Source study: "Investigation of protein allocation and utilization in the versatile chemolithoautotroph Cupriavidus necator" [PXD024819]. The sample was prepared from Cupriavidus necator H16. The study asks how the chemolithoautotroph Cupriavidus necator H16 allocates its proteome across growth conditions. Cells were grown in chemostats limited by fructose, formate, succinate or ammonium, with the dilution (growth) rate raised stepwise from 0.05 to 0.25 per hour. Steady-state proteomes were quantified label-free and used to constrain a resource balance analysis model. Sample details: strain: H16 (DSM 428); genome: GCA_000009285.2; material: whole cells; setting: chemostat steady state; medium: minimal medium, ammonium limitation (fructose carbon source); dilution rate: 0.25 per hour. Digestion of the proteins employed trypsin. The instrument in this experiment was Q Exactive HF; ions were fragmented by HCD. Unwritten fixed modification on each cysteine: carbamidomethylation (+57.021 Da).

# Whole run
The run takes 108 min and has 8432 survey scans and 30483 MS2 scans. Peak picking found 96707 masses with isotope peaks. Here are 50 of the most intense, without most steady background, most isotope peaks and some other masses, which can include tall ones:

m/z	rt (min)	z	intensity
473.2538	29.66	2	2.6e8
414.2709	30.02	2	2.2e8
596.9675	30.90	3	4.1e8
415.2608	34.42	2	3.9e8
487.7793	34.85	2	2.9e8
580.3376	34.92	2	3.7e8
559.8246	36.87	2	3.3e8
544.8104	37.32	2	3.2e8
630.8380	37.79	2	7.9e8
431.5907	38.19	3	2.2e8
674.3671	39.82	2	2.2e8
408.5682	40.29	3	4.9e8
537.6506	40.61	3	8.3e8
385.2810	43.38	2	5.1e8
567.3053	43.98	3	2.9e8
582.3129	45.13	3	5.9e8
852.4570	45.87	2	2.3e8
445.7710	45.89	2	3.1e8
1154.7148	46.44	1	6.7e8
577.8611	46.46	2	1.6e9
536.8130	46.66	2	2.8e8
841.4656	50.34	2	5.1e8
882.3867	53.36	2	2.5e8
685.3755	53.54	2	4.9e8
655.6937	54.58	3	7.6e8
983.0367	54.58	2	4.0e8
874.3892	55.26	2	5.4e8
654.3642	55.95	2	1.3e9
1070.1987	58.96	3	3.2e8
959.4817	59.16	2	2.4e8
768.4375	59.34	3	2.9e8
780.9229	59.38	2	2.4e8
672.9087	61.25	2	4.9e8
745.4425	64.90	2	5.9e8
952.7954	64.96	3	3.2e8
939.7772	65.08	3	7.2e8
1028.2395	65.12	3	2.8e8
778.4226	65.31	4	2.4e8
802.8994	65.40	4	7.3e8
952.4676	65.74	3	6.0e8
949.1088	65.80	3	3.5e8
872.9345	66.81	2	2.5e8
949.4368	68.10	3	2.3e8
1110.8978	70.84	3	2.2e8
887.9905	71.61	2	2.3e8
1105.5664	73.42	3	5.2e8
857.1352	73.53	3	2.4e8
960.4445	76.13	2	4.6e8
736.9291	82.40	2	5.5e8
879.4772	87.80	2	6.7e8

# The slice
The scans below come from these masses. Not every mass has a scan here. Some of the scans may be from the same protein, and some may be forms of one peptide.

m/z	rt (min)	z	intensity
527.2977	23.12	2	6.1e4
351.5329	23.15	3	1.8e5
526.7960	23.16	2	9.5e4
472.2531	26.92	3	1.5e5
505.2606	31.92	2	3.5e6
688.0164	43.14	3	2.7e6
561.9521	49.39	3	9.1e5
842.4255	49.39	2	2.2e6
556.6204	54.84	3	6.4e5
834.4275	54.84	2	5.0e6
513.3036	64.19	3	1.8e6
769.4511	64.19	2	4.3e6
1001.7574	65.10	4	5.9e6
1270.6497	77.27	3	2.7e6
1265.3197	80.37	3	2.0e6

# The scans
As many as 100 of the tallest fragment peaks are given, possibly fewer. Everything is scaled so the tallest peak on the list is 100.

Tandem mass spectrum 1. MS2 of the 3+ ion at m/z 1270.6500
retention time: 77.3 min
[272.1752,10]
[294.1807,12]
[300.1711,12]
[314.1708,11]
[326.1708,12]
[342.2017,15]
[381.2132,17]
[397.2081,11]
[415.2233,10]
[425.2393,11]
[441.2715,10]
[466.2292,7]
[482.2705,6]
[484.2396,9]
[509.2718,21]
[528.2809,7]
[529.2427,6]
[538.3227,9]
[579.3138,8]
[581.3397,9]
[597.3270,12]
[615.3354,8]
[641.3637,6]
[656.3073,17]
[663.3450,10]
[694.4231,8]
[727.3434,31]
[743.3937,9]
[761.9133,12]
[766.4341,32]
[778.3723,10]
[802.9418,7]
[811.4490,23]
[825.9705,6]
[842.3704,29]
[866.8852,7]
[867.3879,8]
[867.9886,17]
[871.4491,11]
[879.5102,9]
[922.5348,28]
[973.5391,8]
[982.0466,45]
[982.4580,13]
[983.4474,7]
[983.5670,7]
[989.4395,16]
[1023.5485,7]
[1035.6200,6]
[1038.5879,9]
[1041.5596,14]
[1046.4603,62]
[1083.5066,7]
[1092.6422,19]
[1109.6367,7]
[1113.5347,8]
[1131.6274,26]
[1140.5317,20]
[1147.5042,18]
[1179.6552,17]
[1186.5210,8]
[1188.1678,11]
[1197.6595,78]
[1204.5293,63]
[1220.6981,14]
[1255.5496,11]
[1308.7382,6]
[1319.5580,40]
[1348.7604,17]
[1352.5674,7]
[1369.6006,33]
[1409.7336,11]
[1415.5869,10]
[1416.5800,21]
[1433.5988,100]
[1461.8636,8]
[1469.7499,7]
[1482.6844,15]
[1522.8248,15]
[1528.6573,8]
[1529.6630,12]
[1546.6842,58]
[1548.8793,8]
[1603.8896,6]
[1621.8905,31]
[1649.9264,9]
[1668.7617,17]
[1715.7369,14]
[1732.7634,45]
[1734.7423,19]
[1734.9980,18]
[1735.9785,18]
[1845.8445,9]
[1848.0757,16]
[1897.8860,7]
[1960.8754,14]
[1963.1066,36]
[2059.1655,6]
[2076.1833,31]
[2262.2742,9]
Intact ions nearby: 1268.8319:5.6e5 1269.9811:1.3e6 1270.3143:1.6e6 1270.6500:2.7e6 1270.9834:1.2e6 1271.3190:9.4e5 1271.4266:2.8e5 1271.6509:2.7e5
Fragment assignments: 294.1807 is y2 +FK; 381.2132 is y3 +S; 509.2718 is y4 +Q; 656.3073 is y5 +M[Oxidation]; 727.3434 is y6 +A; 842.3704 is y7 +D; 989.4395 is y8 +F; 1046.4603 is y9 +G; 1147.5042 is y10 +T; 1204.5293 is y11 +G; 1319.5580 is y12 +D; 1433.5988 is y13 +N; 1546.6842 is y14 +L; 1732.7634 is y15 +W; 866.8852 is y15²⁺; 1845.8445 is y16 +I; 1960.8754 is y17 +D; 314.1708 is b3 +EAL; 415.2233 is b4 +T; 615.3354 is b6 +SL; 743.3937 is b7 +Q; 871.4491 is b8 +Q; 1041.5596 is b10 +GL; 1197.6595 is b11 +R; 1409.7336 is b13 +PD; 1522.8248 is b14 +I; 761.9133 is b14²⁺; 1621.8905 is b15 +V; 811.4490 is b15²⁺; 867.9886 is b16²⁺ +L; 982.0466 is b18²⁺ +LD; 2076.1833 is b19 +I; 1038.5879 is b19²⁺; 1131.6274 is b20²⁺ +W; 1188.1678 is b21²⁺ +L; 663.3450 is y6-CH4SO; 778.3723 is y7-CH4SO; 982.4580 is y9-CH4SO; 1083.5066 is y10-CH4SO; 1140.5317 is y11-CH4SO; 1186.5210 is y11-H2O; 1369.6006 is y13-CH4SO; 1415.5869 is y13-H2O; 1416.5800 is y13-NH3; 1482.6844 is y14-CH4SO; 1529.6630 is y14-NH3; 1668.7617 is y15-CH4SO; 1715.7369 is y15-NH3; 397.2081 is b4-H2O; 484.2396 is b5-H2O; 597.3270 is b6-H2O; 1023.5485 is b10-H2O; 1179.6552 is b11-H2O; 1603.8896 is b15-H2O; 802.9418 is b15-NH3²⁺; 973.5391 is b18-NH3²⁺; 272.1752 is internal IW-CO; 300.1711 is internal IW; 326.1708 is internal PDI; 342.2017 is internal LLD; 425.2393 is internal PDIV; 441.2715 is internal DIVL; 482.2705 is internal LRPD; 528.2809 is internal LDIW; 529.2427 is internal WLND; 538.3227 is internal PDIVL; 867.3879 is y15²⁺ isotope
Likeliest peptide: EALTSLQQGLRPDIVLLDIWLNDGTGFDAM[Oxidation]QSFK picked at isotope +2
Estimated confidence: 99%
Also possible: none
From: Response regulator transcription factor (H16_A3043, Q0K7A3)

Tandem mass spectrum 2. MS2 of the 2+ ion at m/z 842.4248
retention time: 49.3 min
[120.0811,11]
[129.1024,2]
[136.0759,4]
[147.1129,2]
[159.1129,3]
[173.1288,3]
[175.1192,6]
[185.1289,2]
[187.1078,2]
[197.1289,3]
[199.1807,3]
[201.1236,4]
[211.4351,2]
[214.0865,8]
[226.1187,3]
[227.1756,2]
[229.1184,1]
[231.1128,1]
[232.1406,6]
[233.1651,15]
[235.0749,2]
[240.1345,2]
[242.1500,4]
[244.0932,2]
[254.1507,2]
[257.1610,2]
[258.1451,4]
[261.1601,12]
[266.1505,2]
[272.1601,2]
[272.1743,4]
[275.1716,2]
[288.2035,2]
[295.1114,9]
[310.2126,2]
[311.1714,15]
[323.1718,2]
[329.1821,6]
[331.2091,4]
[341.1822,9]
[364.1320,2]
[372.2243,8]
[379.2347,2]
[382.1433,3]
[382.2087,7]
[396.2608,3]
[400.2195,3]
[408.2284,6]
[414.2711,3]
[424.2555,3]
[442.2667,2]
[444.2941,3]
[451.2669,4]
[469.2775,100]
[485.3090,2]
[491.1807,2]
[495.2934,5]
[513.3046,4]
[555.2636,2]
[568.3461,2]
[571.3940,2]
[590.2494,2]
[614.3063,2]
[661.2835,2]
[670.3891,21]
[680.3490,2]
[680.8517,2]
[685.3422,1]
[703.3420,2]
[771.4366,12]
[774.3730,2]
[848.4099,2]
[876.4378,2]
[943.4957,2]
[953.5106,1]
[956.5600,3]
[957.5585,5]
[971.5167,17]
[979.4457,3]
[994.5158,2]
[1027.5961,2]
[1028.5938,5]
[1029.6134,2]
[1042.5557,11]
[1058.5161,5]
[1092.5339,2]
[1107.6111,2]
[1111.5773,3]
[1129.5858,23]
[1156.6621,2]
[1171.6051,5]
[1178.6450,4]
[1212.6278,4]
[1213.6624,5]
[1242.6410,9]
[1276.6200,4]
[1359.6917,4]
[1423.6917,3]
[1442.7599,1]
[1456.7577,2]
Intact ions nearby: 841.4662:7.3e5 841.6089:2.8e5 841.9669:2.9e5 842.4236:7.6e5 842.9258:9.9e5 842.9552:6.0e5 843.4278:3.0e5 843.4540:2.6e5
Fragment assignments: 175.1192 is y1 +R; 232.1406 is y2 +G; 331.2091 is y3 +V; 444.2941 is y4 +I; 670.3891 is y6 +PE; 771.4366 is y7 +T; 971.5167 is y9 +EA; 1042.5557 is y10 +A; 1129.5858 is y11 +S; 1276.6200 is y12 +M[Oxidation]; 1423.6917 is y13 +F; 261.1601 is b2 +FI; 408.2284 is b3 +F; 555.2636 is b4 +M[Oxidation]; 953.5106 is y9-H2O; 1111.5773 is y11-H2O; 1212.6278 is y12-CH4SO; 1359.6917 is y13-CH4SO; 703.3420 is y13-H2O²⁺; 233.1651 is a2; 364.1320 is internal FM[Oxidation]S-H2O; 382.1433 is internal FM[Oxidation]S; 120.0811 is imm F
Likeliest peptide: FIFM[Oxidation]SAEATPEIVGR
Estimated confidence: 99%
Also possible: none
From: Response regulator transcription factor (H16_A3043, Q0K7A3)
Apparently also in the isolation window: AGISIAIDDM[Oxidation]LVPPQK, charge 2, m/z 842.45; its peaks: 147.1129 is y1; 242.1500 is b3; 275.1716 is y2; 329.1821 is b4; 372.2243 is y3; 442.2667 is b5; 469.2775 is y4; 513.3046 is b6; 568.3461 is y5; 943.4957 is y8; 1058.5161 is y9; 1171.6051 is y10; 1242.6410 is y11; 1442.7599 is y13

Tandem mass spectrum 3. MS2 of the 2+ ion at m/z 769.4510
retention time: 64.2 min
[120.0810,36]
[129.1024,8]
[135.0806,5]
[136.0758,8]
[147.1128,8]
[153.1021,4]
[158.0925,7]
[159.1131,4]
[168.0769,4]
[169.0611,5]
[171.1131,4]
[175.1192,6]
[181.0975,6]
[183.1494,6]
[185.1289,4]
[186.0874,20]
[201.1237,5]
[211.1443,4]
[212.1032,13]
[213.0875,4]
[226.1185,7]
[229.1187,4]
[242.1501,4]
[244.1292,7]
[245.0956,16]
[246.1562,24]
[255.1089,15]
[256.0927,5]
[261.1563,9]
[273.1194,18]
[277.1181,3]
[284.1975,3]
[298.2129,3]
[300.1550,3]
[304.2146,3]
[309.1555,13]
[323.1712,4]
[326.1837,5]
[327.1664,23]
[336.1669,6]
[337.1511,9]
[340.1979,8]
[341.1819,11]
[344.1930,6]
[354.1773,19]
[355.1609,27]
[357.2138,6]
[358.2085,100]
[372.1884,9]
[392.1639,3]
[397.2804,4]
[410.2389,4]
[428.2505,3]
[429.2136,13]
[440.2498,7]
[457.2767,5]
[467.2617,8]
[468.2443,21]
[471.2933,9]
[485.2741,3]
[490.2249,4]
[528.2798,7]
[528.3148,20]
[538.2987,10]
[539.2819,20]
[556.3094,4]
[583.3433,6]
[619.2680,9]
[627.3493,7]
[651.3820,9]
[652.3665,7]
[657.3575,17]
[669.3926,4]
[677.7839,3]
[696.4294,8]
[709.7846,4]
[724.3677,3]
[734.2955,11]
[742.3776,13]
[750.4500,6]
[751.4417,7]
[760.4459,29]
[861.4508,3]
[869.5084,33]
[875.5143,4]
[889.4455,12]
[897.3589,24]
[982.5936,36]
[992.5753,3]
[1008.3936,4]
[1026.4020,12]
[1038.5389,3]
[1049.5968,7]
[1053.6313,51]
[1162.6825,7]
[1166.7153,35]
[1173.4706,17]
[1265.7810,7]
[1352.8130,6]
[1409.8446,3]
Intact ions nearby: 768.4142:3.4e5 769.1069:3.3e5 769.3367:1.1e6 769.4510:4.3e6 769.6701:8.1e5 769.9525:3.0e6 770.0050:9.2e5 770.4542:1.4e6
Fragment assignments: 147.1128 is y1 +K; 261.1563 is y2 +N; 358.2085 is y3 +P; 471.2933 is y4 +L; 528.3148 is y5 +G; 657.3575 is y6 +E; 869.5084 is y8 +VL; 982.5936 is y9 +L; 1053.6313 is y10 +A; 1166.7153 is y11 +L; 1265.7810 is y12 +V; 1352.8130 is y13 +S; 1409.8446 is y14 +G; 186.0874 is b2 +QG; 273.1194 is b3 +S; 372.1884 is b4 +V; 485.2741 is b5 +L; 556.3094 is b6 +A; 669.3926 is b7 +L; 129.1024 is y1-H2O; 244.1292 is y2-NH3; 340.1979 is y3-H2O; 341.1819 is y3-NH3; 168.0769 is b2-H2O; 169.0611 is b2-NH3; 255.1089 is b3-H2O; 256.0927 is b3-NH3; 354.1773 is b4-H2O; 355.1609 is b4-NH3; 467.2617 is b5-H2O; 468.2443 is b5-NH3; 538.2987 is b6-H2O; 539.2819 is b6-NH3; 651.3820 is b7-H2O; 652.3665 is b7-NH3; 750.4500 is b8-H2O; 751.4417 is b8-NH3; 992.5753 is b10-H2O; 1049.5968 is b11-H2O; 1162.6825 is b12-H2O; 158.0925 is a2; 344.1930 is a4; 457.2767 is a5; 760.4459 is prec-H2O²⁺; 171.1131 is internal GL; 183.1494 is internal LP-CO; 185.1289 is internal LA; 211.1443 is internal LP; 212.1032 is internal PN; 284.1975 is internal VLA; 298.2129 is internal LAL; 300.1550 is internal LEG; 357.2138 is internal GSVL; 397.2804 is internal VLAL
Likeliest peptide: QGSVLALVLEGLPNK
Estimated confidence: 99%
Also possible: none
From: Response regulator transcription factor (H16_A3043, Q0K7A3)

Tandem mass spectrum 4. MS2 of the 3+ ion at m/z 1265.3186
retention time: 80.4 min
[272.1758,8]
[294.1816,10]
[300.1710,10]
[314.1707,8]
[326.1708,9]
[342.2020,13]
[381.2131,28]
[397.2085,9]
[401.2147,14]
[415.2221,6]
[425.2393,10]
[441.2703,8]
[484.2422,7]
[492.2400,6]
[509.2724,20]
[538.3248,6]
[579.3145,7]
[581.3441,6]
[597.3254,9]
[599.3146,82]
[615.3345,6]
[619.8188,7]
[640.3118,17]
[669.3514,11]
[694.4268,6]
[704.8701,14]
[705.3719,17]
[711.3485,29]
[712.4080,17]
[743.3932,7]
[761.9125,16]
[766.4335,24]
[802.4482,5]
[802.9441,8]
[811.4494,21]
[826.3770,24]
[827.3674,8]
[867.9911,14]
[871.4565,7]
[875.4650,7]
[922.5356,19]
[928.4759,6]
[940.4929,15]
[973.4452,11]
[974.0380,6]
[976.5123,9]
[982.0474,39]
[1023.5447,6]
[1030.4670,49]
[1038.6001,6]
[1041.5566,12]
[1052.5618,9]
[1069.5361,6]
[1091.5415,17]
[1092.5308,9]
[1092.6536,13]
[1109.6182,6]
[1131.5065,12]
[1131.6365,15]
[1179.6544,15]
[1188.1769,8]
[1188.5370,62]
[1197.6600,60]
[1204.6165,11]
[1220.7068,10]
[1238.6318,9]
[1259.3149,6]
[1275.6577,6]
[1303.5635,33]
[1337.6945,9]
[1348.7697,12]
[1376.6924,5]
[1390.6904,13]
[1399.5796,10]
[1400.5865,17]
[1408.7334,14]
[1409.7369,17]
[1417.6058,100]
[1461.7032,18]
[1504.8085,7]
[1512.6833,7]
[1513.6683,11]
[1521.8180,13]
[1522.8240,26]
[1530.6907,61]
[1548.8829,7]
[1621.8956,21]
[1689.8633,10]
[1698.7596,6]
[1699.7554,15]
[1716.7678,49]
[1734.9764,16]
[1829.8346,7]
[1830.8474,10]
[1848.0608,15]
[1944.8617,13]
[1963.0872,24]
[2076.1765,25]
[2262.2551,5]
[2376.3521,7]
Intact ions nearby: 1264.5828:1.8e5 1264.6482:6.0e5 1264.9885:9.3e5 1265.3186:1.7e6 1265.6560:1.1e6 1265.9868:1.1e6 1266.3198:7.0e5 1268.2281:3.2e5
Fragment assignments: 294.1816 is y2 +FK; 381.2131 is y3 +S; 509.2724 is y4 +Q; 640.3118 is y5 +M; 711.3485 is y6 +A; 826.3770 is y7 +D; 973.4452 is y8 +F; 1030.4670 is y9 +G; 1131.5065 is y10 +T; 1188.5370 is y11 +G; 1303.5635 is y12 +D; 1417.6058 is y13 +N; 1530.6907 is y14 +L; 1716.7678 is y15 +W; 314.1707 is b3 +EAL; 415.2221 is b4 +T; 615.3345 is b6 +SL; 743.3932 is b7 +Q; 871.4565 is b8 +Q; 928.4759 is b9 +G; 1041.5566 is b10 +L; 1197.6600 is b11 +R; 1409.7369 is b13 +PD; 705.3719 is b13²⁺; 1522.8240 is b14 +I; 761.9125 is b14²⁺; 1621.8956 is b15 +V; 811.4494 is b15²⁺; 1734.9764 is b16 +L; 867.9911 is b16²⁺; 1848.0608 is b17 +L; 1963.0872 is b18 +D; 982.0474 is b18²⁺; 2076.1765 is b19 +I; 2262.2551 is b20 +W; 1131.6365 is b20²⁺; 1188.1769 is b21²⁺ +L; 1400.5865 is y13-NH3; 1512.6833 is y14-H2O; 1513.6683 is y14-NH3; 1698.7596 is y15-H2O; 1699.7554 is y15-NH3; 397.2085 is b4-H2O; 484.2422 is b5-H2O; 597.3254 is b6-H2O; 1023.5447 is b10-H2O; 1179.6544 is b11-H2O; 1504.8085 is b14-H2O; 802.4482 is b15-H2O²⁺; 802.9441 is b15-NH3²⁺; 272.1758 is internal IW-CO; 300.1710 is internal IW; 326.1708 is internal PDI; 342.2020 is internal LLD; 425.2393 is internal PDIV; 441.2703 is internal DIVL; 538.3248 is internal PDIVL
Likeliest peptide: EALTSLQQGLRPDIVLLDIWLNDGTGFDAMQSFK picked at isotope +2
Estimated confidence: 99%
Also possible: none
From: Response regulator transcription factor (H16_A3043, Q0K7A3)

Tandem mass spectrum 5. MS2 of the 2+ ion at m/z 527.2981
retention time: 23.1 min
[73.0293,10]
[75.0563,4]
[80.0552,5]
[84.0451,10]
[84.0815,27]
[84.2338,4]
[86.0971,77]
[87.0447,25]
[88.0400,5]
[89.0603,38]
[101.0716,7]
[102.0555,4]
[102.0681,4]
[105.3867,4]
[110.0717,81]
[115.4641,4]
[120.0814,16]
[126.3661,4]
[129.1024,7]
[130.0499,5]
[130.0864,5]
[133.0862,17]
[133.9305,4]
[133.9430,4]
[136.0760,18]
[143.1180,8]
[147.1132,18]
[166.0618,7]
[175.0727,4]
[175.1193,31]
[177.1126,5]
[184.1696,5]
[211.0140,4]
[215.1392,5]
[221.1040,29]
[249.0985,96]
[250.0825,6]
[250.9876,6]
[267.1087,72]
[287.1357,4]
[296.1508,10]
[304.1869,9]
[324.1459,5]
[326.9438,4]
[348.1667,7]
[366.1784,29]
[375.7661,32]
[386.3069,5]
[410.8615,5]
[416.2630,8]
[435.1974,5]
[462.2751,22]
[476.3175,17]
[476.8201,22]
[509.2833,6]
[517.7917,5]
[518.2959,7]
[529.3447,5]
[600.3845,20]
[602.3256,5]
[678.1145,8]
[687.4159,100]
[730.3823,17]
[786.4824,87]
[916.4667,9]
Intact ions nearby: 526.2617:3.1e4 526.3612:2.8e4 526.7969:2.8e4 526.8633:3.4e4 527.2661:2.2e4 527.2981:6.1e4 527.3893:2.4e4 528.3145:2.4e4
Fragment assignments: 175.1193 is y1 +R; 416.2630 is y3 +LQ; 529.3447 is y4 +I; 600.3845 is y5 +A; 687.4159 is y6 +S; 786.4824 is y7 +V; 462.2751 is y8²⁺ +H; 267.1087 is b2 +EH; 366.1784 is b3 +V; 249.0985 is b2-H2O; 348.1667 is b3-H2O; 435.1974 is b4-H2O; 102.0555 is a1; 517.7917 is prec-H2O²⁺; 84.0451 is imm E-H2O; 86.0971 is imm L/I; 101.0716 is imm Q; 110.0717 is imm H; 518.2959 is prec-H2O²⁺ isotope
Likeliest peptide: EHVSAILQR picked at isotope +1
Estimated confidence: 99%
Also possible: none
From: Response regulator transcription factor (H16_A3043, Q0K7A3)

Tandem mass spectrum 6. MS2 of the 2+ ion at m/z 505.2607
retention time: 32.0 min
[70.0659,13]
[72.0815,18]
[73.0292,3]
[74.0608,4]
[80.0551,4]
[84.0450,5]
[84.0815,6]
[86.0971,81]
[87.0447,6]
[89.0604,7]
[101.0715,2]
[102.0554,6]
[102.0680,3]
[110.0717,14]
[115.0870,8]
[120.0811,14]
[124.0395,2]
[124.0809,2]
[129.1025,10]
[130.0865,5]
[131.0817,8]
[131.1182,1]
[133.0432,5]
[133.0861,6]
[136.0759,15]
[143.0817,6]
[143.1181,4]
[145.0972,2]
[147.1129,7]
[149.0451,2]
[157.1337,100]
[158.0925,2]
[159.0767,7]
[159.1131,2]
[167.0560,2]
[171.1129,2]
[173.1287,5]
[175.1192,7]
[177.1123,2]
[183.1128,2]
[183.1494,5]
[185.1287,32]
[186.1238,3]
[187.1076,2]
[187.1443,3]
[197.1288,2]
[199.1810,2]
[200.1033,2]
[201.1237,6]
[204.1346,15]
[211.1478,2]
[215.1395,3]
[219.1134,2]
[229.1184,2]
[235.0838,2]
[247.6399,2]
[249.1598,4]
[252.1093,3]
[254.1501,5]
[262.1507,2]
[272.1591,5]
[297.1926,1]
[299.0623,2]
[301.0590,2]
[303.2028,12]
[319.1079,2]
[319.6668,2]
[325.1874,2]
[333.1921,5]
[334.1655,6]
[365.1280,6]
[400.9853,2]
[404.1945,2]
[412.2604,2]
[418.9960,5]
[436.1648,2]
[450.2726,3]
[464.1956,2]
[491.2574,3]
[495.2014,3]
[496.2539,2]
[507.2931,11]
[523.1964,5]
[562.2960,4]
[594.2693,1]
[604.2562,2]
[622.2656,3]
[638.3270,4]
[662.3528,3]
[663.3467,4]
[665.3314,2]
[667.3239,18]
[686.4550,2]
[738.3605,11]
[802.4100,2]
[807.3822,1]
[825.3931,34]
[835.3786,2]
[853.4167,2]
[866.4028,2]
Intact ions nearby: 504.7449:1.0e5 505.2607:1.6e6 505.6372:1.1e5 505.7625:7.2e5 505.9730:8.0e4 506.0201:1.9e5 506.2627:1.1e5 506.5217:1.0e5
Fragment assignments: 147.1129 is y1 +K; 204.1346 is y2 +G; 303.2028 is y3 +V; 450.2726 is y4 +F; 507.2931 is y5 +G; 254.1501 is y5²⁺; 667.3239 is y6 +C; 334.1655 is y6²⁺; 738.3605 is y7 +A; 825.3931 is y8 +S; 185.1287 is b2 +AL; 272.1591 is b3 +S; 129.1025 is y1-H2O; 130.0865 is y1-NH3; 186.1238 is y2-H2O; 187.1076 is y2-NH3; 807.3822 is y8-H2O; 404.1945 is y8-H2O²⁺; 325.1874 is b4-H2O; 157.1337 is a2; 496.2539 is prec-H2O²⁺; 131.0817 is internal SA-CO; 159.0767 is internal SA; 173.1287 is internal LS-CO; 183.1128 is internal LS-H2O; 201.1237 is internal LS; 319.1079 is internal SAC; 365.1280 is internal CGF; 436.1648 is internal ACGF; 464.1956 is internal CGFV; 72.0815 is imm V; 84.0815 is imm K-NH3; 86.0971 is imm L/I; 120.0811 is imm F; 133.0432 is imm C(cam)
Likeliest peptide: ALSACGFVGK
Estimated confidence: 99%
Also possible: none
From: Response regulator transcription factor (H16_A3043, Q0K7A3)

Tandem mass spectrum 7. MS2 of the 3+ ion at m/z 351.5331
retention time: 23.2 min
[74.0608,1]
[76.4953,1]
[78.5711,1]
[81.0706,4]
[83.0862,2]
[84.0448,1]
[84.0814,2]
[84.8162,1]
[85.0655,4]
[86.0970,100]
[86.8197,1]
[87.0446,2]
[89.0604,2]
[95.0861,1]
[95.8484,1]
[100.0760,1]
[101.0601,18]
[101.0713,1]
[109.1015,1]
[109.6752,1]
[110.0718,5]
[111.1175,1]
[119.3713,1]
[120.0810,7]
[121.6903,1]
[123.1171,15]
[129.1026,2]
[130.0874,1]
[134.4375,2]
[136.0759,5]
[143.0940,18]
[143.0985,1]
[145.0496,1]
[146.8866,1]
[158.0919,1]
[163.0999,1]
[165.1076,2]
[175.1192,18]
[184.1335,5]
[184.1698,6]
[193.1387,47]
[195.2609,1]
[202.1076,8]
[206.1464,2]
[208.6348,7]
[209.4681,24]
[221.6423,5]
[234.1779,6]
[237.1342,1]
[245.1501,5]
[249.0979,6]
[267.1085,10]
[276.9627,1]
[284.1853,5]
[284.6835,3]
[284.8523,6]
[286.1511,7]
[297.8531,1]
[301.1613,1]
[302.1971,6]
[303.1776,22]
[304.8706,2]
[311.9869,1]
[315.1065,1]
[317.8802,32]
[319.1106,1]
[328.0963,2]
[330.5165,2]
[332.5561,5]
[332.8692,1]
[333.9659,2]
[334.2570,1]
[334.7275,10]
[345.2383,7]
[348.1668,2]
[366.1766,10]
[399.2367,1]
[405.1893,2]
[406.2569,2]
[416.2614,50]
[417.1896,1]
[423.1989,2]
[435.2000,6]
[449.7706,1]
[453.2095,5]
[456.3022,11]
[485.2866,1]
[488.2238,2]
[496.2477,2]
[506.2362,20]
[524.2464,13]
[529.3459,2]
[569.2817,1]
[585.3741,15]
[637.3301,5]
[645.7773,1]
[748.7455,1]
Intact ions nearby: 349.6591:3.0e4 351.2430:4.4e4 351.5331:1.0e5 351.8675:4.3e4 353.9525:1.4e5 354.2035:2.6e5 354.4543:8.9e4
Fragment assignments: 175.1192 is y1 +R; 303.1776 is y2 +Q; 416.2614 is y3 +L; 208.6348 is y3²⁺; 529.3459 is y4 +I; 267.1085 is b2 +EH; 366.1766 is b3 +V; 453.2095 is b4 +S; 524.2464 is b5 +A; 637.3301 is b6 +I; 158.0919 is y1-NH3; 286.1511 is y2-NH3; 399.2367 is y3-NH3; 249.0979 is b2-H2O; 348.1668 is b3-H2O; 435.2000 is b4-H2O; 506.2362 is b5-H2O; 496.2477 is a5; 237.1342 is internal HV; 84.0448 is imm E-H2O; 86.0970 is imm L/I; 101.0713 is imm Q; 110.0718 is imm H
Likeliest peptide: EHVSAILQR
Estimated confidence: 99%
Also possible: none
From: Response regulator transcription factor (H16_A3043, Q0K7A3)

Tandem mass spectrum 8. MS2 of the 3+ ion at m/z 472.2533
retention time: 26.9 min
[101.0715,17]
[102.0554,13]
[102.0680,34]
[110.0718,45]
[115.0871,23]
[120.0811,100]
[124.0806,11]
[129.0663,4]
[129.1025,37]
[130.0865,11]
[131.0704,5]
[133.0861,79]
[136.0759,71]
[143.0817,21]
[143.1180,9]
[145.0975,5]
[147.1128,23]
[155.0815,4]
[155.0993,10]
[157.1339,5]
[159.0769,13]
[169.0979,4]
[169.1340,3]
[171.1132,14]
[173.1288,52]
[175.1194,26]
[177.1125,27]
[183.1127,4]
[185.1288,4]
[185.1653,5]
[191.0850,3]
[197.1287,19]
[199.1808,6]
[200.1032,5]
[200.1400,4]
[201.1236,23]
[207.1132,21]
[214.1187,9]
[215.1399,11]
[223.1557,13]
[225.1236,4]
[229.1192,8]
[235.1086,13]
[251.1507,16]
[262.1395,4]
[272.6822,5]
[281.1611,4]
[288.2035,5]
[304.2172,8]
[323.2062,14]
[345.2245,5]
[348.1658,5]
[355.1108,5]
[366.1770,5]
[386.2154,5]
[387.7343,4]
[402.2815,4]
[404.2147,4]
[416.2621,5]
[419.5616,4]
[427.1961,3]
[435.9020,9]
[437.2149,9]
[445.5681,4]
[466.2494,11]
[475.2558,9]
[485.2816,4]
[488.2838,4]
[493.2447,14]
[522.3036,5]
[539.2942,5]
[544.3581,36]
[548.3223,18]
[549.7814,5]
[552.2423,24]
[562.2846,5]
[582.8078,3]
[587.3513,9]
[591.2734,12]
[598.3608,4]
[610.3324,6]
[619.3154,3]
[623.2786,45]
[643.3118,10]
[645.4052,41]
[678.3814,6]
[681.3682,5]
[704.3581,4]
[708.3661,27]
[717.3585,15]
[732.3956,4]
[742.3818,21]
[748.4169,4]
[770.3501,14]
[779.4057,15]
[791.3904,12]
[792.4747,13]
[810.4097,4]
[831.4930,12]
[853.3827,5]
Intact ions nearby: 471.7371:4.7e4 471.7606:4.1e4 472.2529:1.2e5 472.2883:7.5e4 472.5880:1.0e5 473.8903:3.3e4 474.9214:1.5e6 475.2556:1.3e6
Fragment assignments: 147.1128 is y1 +K; 402.2815 is y3 +VR; 544.3581 is y5 +AA; 272.6822 is y5²⁺; 645.4052 is y6 +T; 323.2062 is y6²⁺; 792.4747 is y7 +F; 582.8078 is y11²⁺; 251.1507 is b2 +HL; 366.1770 is b3 +D; 437.2149 is b4 +A; 552.2423 is b5 +N[Deamidated]; 623.2786 is b6 +A; 770.3501 is b7 +F; 129.1025 is y1-H2O; 130.0865 is y1-NH3; 387.7343 is y7-H2O²⁺; 348.1658 is b3-H2O; 853.3827 is b8-H2O; 427.1961 is b8-H2O²⁺; 223.1557 is a2; 466.2494 is prec-H2O³⁺; 110.0718 is imm H; 120.0811 is imm F
Likeliest peptide: HLDAN[Deamidated]AFTAAVRK
Estimated confidence: 99%
Also possible: none
From: Response regulator transcription factor (H16_A3043, Q0K7A3)

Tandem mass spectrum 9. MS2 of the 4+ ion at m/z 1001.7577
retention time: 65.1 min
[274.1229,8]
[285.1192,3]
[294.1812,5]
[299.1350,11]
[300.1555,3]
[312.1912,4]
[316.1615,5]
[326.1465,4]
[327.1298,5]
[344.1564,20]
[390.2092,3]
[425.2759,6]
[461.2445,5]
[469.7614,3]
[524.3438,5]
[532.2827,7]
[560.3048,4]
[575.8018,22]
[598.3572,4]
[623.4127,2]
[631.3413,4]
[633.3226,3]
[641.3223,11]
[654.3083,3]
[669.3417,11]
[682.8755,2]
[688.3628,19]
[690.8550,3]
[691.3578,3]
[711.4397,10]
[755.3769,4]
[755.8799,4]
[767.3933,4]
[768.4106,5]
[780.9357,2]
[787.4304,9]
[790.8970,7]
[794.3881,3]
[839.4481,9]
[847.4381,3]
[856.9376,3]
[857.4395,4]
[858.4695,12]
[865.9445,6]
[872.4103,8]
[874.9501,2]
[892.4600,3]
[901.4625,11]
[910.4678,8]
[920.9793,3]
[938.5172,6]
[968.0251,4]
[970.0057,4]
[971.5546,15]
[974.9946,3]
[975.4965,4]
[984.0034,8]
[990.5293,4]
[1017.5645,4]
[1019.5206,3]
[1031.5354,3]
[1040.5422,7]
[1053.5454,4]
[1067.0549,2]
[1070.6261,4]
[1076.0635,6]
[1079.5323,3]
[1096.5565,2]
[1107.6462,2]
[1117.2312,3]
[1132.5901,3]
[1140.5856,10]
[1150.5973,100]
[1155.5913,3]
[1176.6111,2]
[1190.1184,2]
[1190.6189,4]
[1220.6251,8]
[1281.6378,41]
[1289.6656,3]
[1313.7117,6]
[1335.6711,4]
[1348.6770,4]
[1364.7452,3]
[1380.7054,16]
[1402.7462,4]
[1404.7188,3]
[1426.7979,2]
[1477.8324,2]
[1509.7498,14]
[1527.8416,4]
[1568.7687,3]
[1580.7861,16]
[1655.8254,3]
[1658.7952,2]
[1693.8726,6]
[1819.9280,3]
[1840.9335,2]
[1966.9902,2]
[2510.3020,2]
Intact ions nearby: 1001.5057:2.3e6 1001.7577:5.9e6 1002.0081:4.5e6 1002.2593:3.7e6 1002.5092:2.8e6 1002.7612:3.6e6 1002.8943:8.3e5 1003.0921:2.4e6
Fragment assignments: 390.2092 is y4; 461.2445 is y5 +A; 532.2827 is y6 +A; 669.3417 is y7 +H; 839.4481 is y9 +AV; 938.5172 is y10 +V; 469.7614 is y10²⁺; 1053.5454 is y11 +D; 1150.5973 is y12 +P; 575.8018 is y12²⁺; 1281.6378 is y13 +M; 641.3223 is y13²⁺; 1380.7054 is y14 +V; 690.8550 is y14²⁺; 1509.7498 is y15 +E; 755.3769 is y15²⁺; 1580.7861 is y16 +A; 790.8970 is y16²⁺; 1693.8726 is y17 +L; 847.4381 is y17²⁺; 1840.9335 is y18 +F; 920.9793 is y18²⁺; 1335.6711 is y27²⁺; 1568.7687 is y31²⁺; 1220.6251 is y36³⁺; 344.1564 is b4; 316.1615 is y3-NH3; 1132.5901 is y12-H2O; 326.1465 is b4-H2O; 327.1298 is b4-NH3; 294.1812 is internal PTL-H2O; 300.1555 is internal AEV; 312.1912 is internal PTL; 425.2759 is internal PTLL; 524.3438 is internal PTLLV; 623.4127 is internal PTLLVV; 691.3578 is y14²⁺ isotope; 755.8799 is y15²⁺ isotope
Likeliest peptide: SNAAPTLLVVDDHPMALSGTTAFLAEVMPDVAVHAAGSAR picked at isotope +1
Estimated confidence: 90%
Also possible: none
From: Response regulator transcription factor (H16_A3043, Q0K7A3)

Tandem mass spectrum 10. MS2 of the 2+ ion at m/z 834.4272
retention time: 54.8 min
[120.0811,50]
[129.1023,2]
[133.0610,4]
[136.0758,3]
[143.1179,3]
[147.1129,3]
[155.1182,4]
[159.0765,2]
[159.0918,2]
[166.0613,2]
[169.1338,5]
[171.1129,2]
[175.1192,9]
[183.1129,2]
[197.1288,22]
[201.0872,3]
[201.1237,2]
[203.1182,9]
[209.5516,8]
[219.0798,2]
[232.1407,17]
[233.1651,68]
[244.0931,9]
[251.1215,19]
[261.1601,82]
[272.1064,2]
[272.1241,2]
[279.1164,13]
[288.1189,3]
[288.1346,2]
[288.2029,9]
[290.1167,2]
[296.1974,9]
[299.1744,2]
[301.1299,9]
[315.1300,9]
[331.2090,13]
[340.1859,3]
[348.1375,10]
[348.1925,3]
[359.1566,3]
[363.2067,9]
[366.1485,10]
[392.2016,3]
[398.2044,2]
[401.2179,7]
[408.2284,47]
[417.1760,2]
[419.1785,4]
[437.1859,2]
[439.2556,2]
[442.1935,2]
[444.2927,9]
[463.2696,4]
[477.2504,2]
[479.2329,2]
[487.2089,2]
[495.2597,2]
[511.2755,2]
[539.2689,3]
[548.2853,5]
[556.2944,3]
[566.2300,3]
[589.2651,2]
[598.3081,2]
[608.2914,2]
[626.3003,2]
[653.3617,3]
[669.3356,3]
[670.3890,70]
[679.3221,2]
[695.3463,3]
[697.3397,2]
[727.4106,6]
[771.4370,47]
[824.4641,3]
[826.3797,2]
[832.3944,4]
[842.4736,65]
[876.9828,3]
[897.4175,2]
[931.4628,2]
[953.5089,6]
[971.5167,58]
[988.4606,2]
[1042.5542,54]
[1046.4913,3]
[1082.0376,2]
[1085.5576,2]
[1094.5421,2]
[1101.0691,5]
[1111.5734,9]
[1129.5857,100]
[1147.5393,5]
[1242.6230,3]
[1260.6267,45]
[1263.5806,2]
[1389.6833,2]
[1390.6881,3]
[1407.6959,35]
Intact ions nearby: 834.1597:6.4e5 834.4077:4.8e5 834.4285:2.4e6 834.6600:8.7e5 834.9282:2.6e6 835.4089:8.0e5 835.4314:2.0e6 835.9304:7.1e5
Relative to scan 2, this peptide measures about 16.00 Da lighter. Shared peaks include that scan's y2, y3, y4, y6, y7, y9, y10 and y11. Moved by the same mass: that scan's b4 to 539.2689, y12 to 1260.6267, y13 to 1407.6959.
Fragment assignments: 175.1192 is y1 +R; 232.1407 is y2 +G; 331.2090 is y3 +V; 444.2927 is y4 +I; 670.3890 is y6 +PE; 771.4370 is y7 +T; 842.4736 is y8 +A; 971.5167 is y9 +E; 1042.5542 is y10 +A; 1129.5857 is y11 +S; 1260.6267 is y12 +M; 1407.6959 is y13 +F; 261.1601 is b2 +FI; 408.2284 is b3 +F; 539.2689 is b4 +M; 626.3003 is b5 +S; 697.3397 is b6 +A; 826.3797 is b7 +E; 897.4175 is b8 +A; 653.3617 is y6-NH3; 824.4641 is y8-H2O; 953.5089 is y9-H2O; 1111.5734 is y11-H2O; 556.2944 is y11-H2O²⁺; 1242.6230 is y12-H2O; 1389.6833 is y13-H2O; 695.3463 is y13-H2O²⁺; 608.2914 is b5-H2O; 679.3221 is b6-H2O; 233.1651 is a2; 511.2755 is a4; 598.3081 is a5; 159.0765 is internal SA; 201.0872 is internal AE; 219.0798 is internal MS; 251.1215 is internal FM-CO; 272.1064 is internal MSA-H2O; 272.1241 is internal AEA; 279.1164 is internal FM; 288.1189 is internal SAE; 290.1167 is internal MSA; 340.1859 is internal PEI; 348.1375 is internal FMS-H2O; 359.1566 is internal SAEA; 366.1485 is internal FMS; 392.2016 is internal IFM; 437.1859 is internal FMSA; 439.2556 is internal PEIV; 479.2329 is internal IFMS; 120.0811 is imm F; 1390.6881 is y13-H2O isotope
Likeliest peptide: FIFMSAEATPEIVGR
Estimated confidence: 99%
Also possible: none
From: Response regulator transcription factor (H16_A3043, Q0K7A3)

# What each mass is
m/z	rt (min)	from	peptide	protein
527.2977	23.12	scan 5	EHVSAILQR picked at isotope +1	Response regulator transcription factor (Q0K7A3)
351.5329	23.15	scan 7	EHVSAILQR	Response regulator transcription factor (Q0K7A3)
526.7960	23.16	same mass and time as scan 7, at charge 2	EHVSAILQR	Response regulator transcription factor (Q0K7A3)
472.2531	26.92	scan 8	HLDAN[Deamidated]AFTAAVRK	Response regulator transcription factor (Q0K7A3)
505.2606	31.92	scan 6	ALSACGFVGK	Response regulator transcription factor (Q0K7A3)
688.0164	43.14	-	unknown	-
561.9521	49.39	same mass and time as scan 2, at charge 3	FIFM[Oxidation]SAEATPEIVGR	Response regulator transcription factor (Q0K7A3)
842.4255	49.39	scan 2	FIFM[Oxidation]SAEATPEIVGR	Response regulator transcription factor (Q0K7A3)
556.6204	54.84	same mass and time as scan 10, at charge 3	FIFMSAEATPEIVGR	Response regulator transcription factor (Q0K7A3)
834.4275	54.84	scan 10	FIFMSAEATPEIVGR	Response regulator transcription factor (Q0K7A3)
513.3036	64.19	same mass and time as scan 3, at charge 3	QGSVLALVLEGLPNK	Response regulator transcription factor (Q0K7A3)
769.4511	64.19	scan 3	QGSVLALVLEGLPNK	Response regulator transcription factor (Q0K7A3)
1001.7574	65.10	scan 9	SNAAPTLLVVDDHPMALSGTTAFLAEVMPDVAVHAAGSAR picked at isotope +1	Response regulator transcription factor (Q0K7A3)
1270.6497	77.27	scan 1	EALTSLQQGLRPDIVLLDIWLNDGTGFDAM[Oxidation]QSFK picked at isotope +2	Response regulator transcription factor (Q0K7A3)
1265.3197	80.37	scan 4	EALTSLQQGLRPDIVLLDIWLNDGTGFDAMQSFK picked at isotope +2	Response regulator transcription factor (Q0K7A3)

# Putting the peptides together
- Scans 1, 2, 3, 4, 5, 6, 7, 8, 9 and 10: 7 peptides of Response regulator transcription factor (H16_A3043, Q0K7A3). These scans cover residues 2-75, 83-97, 100-122, 162-176 and 191-199 of its 219 residues.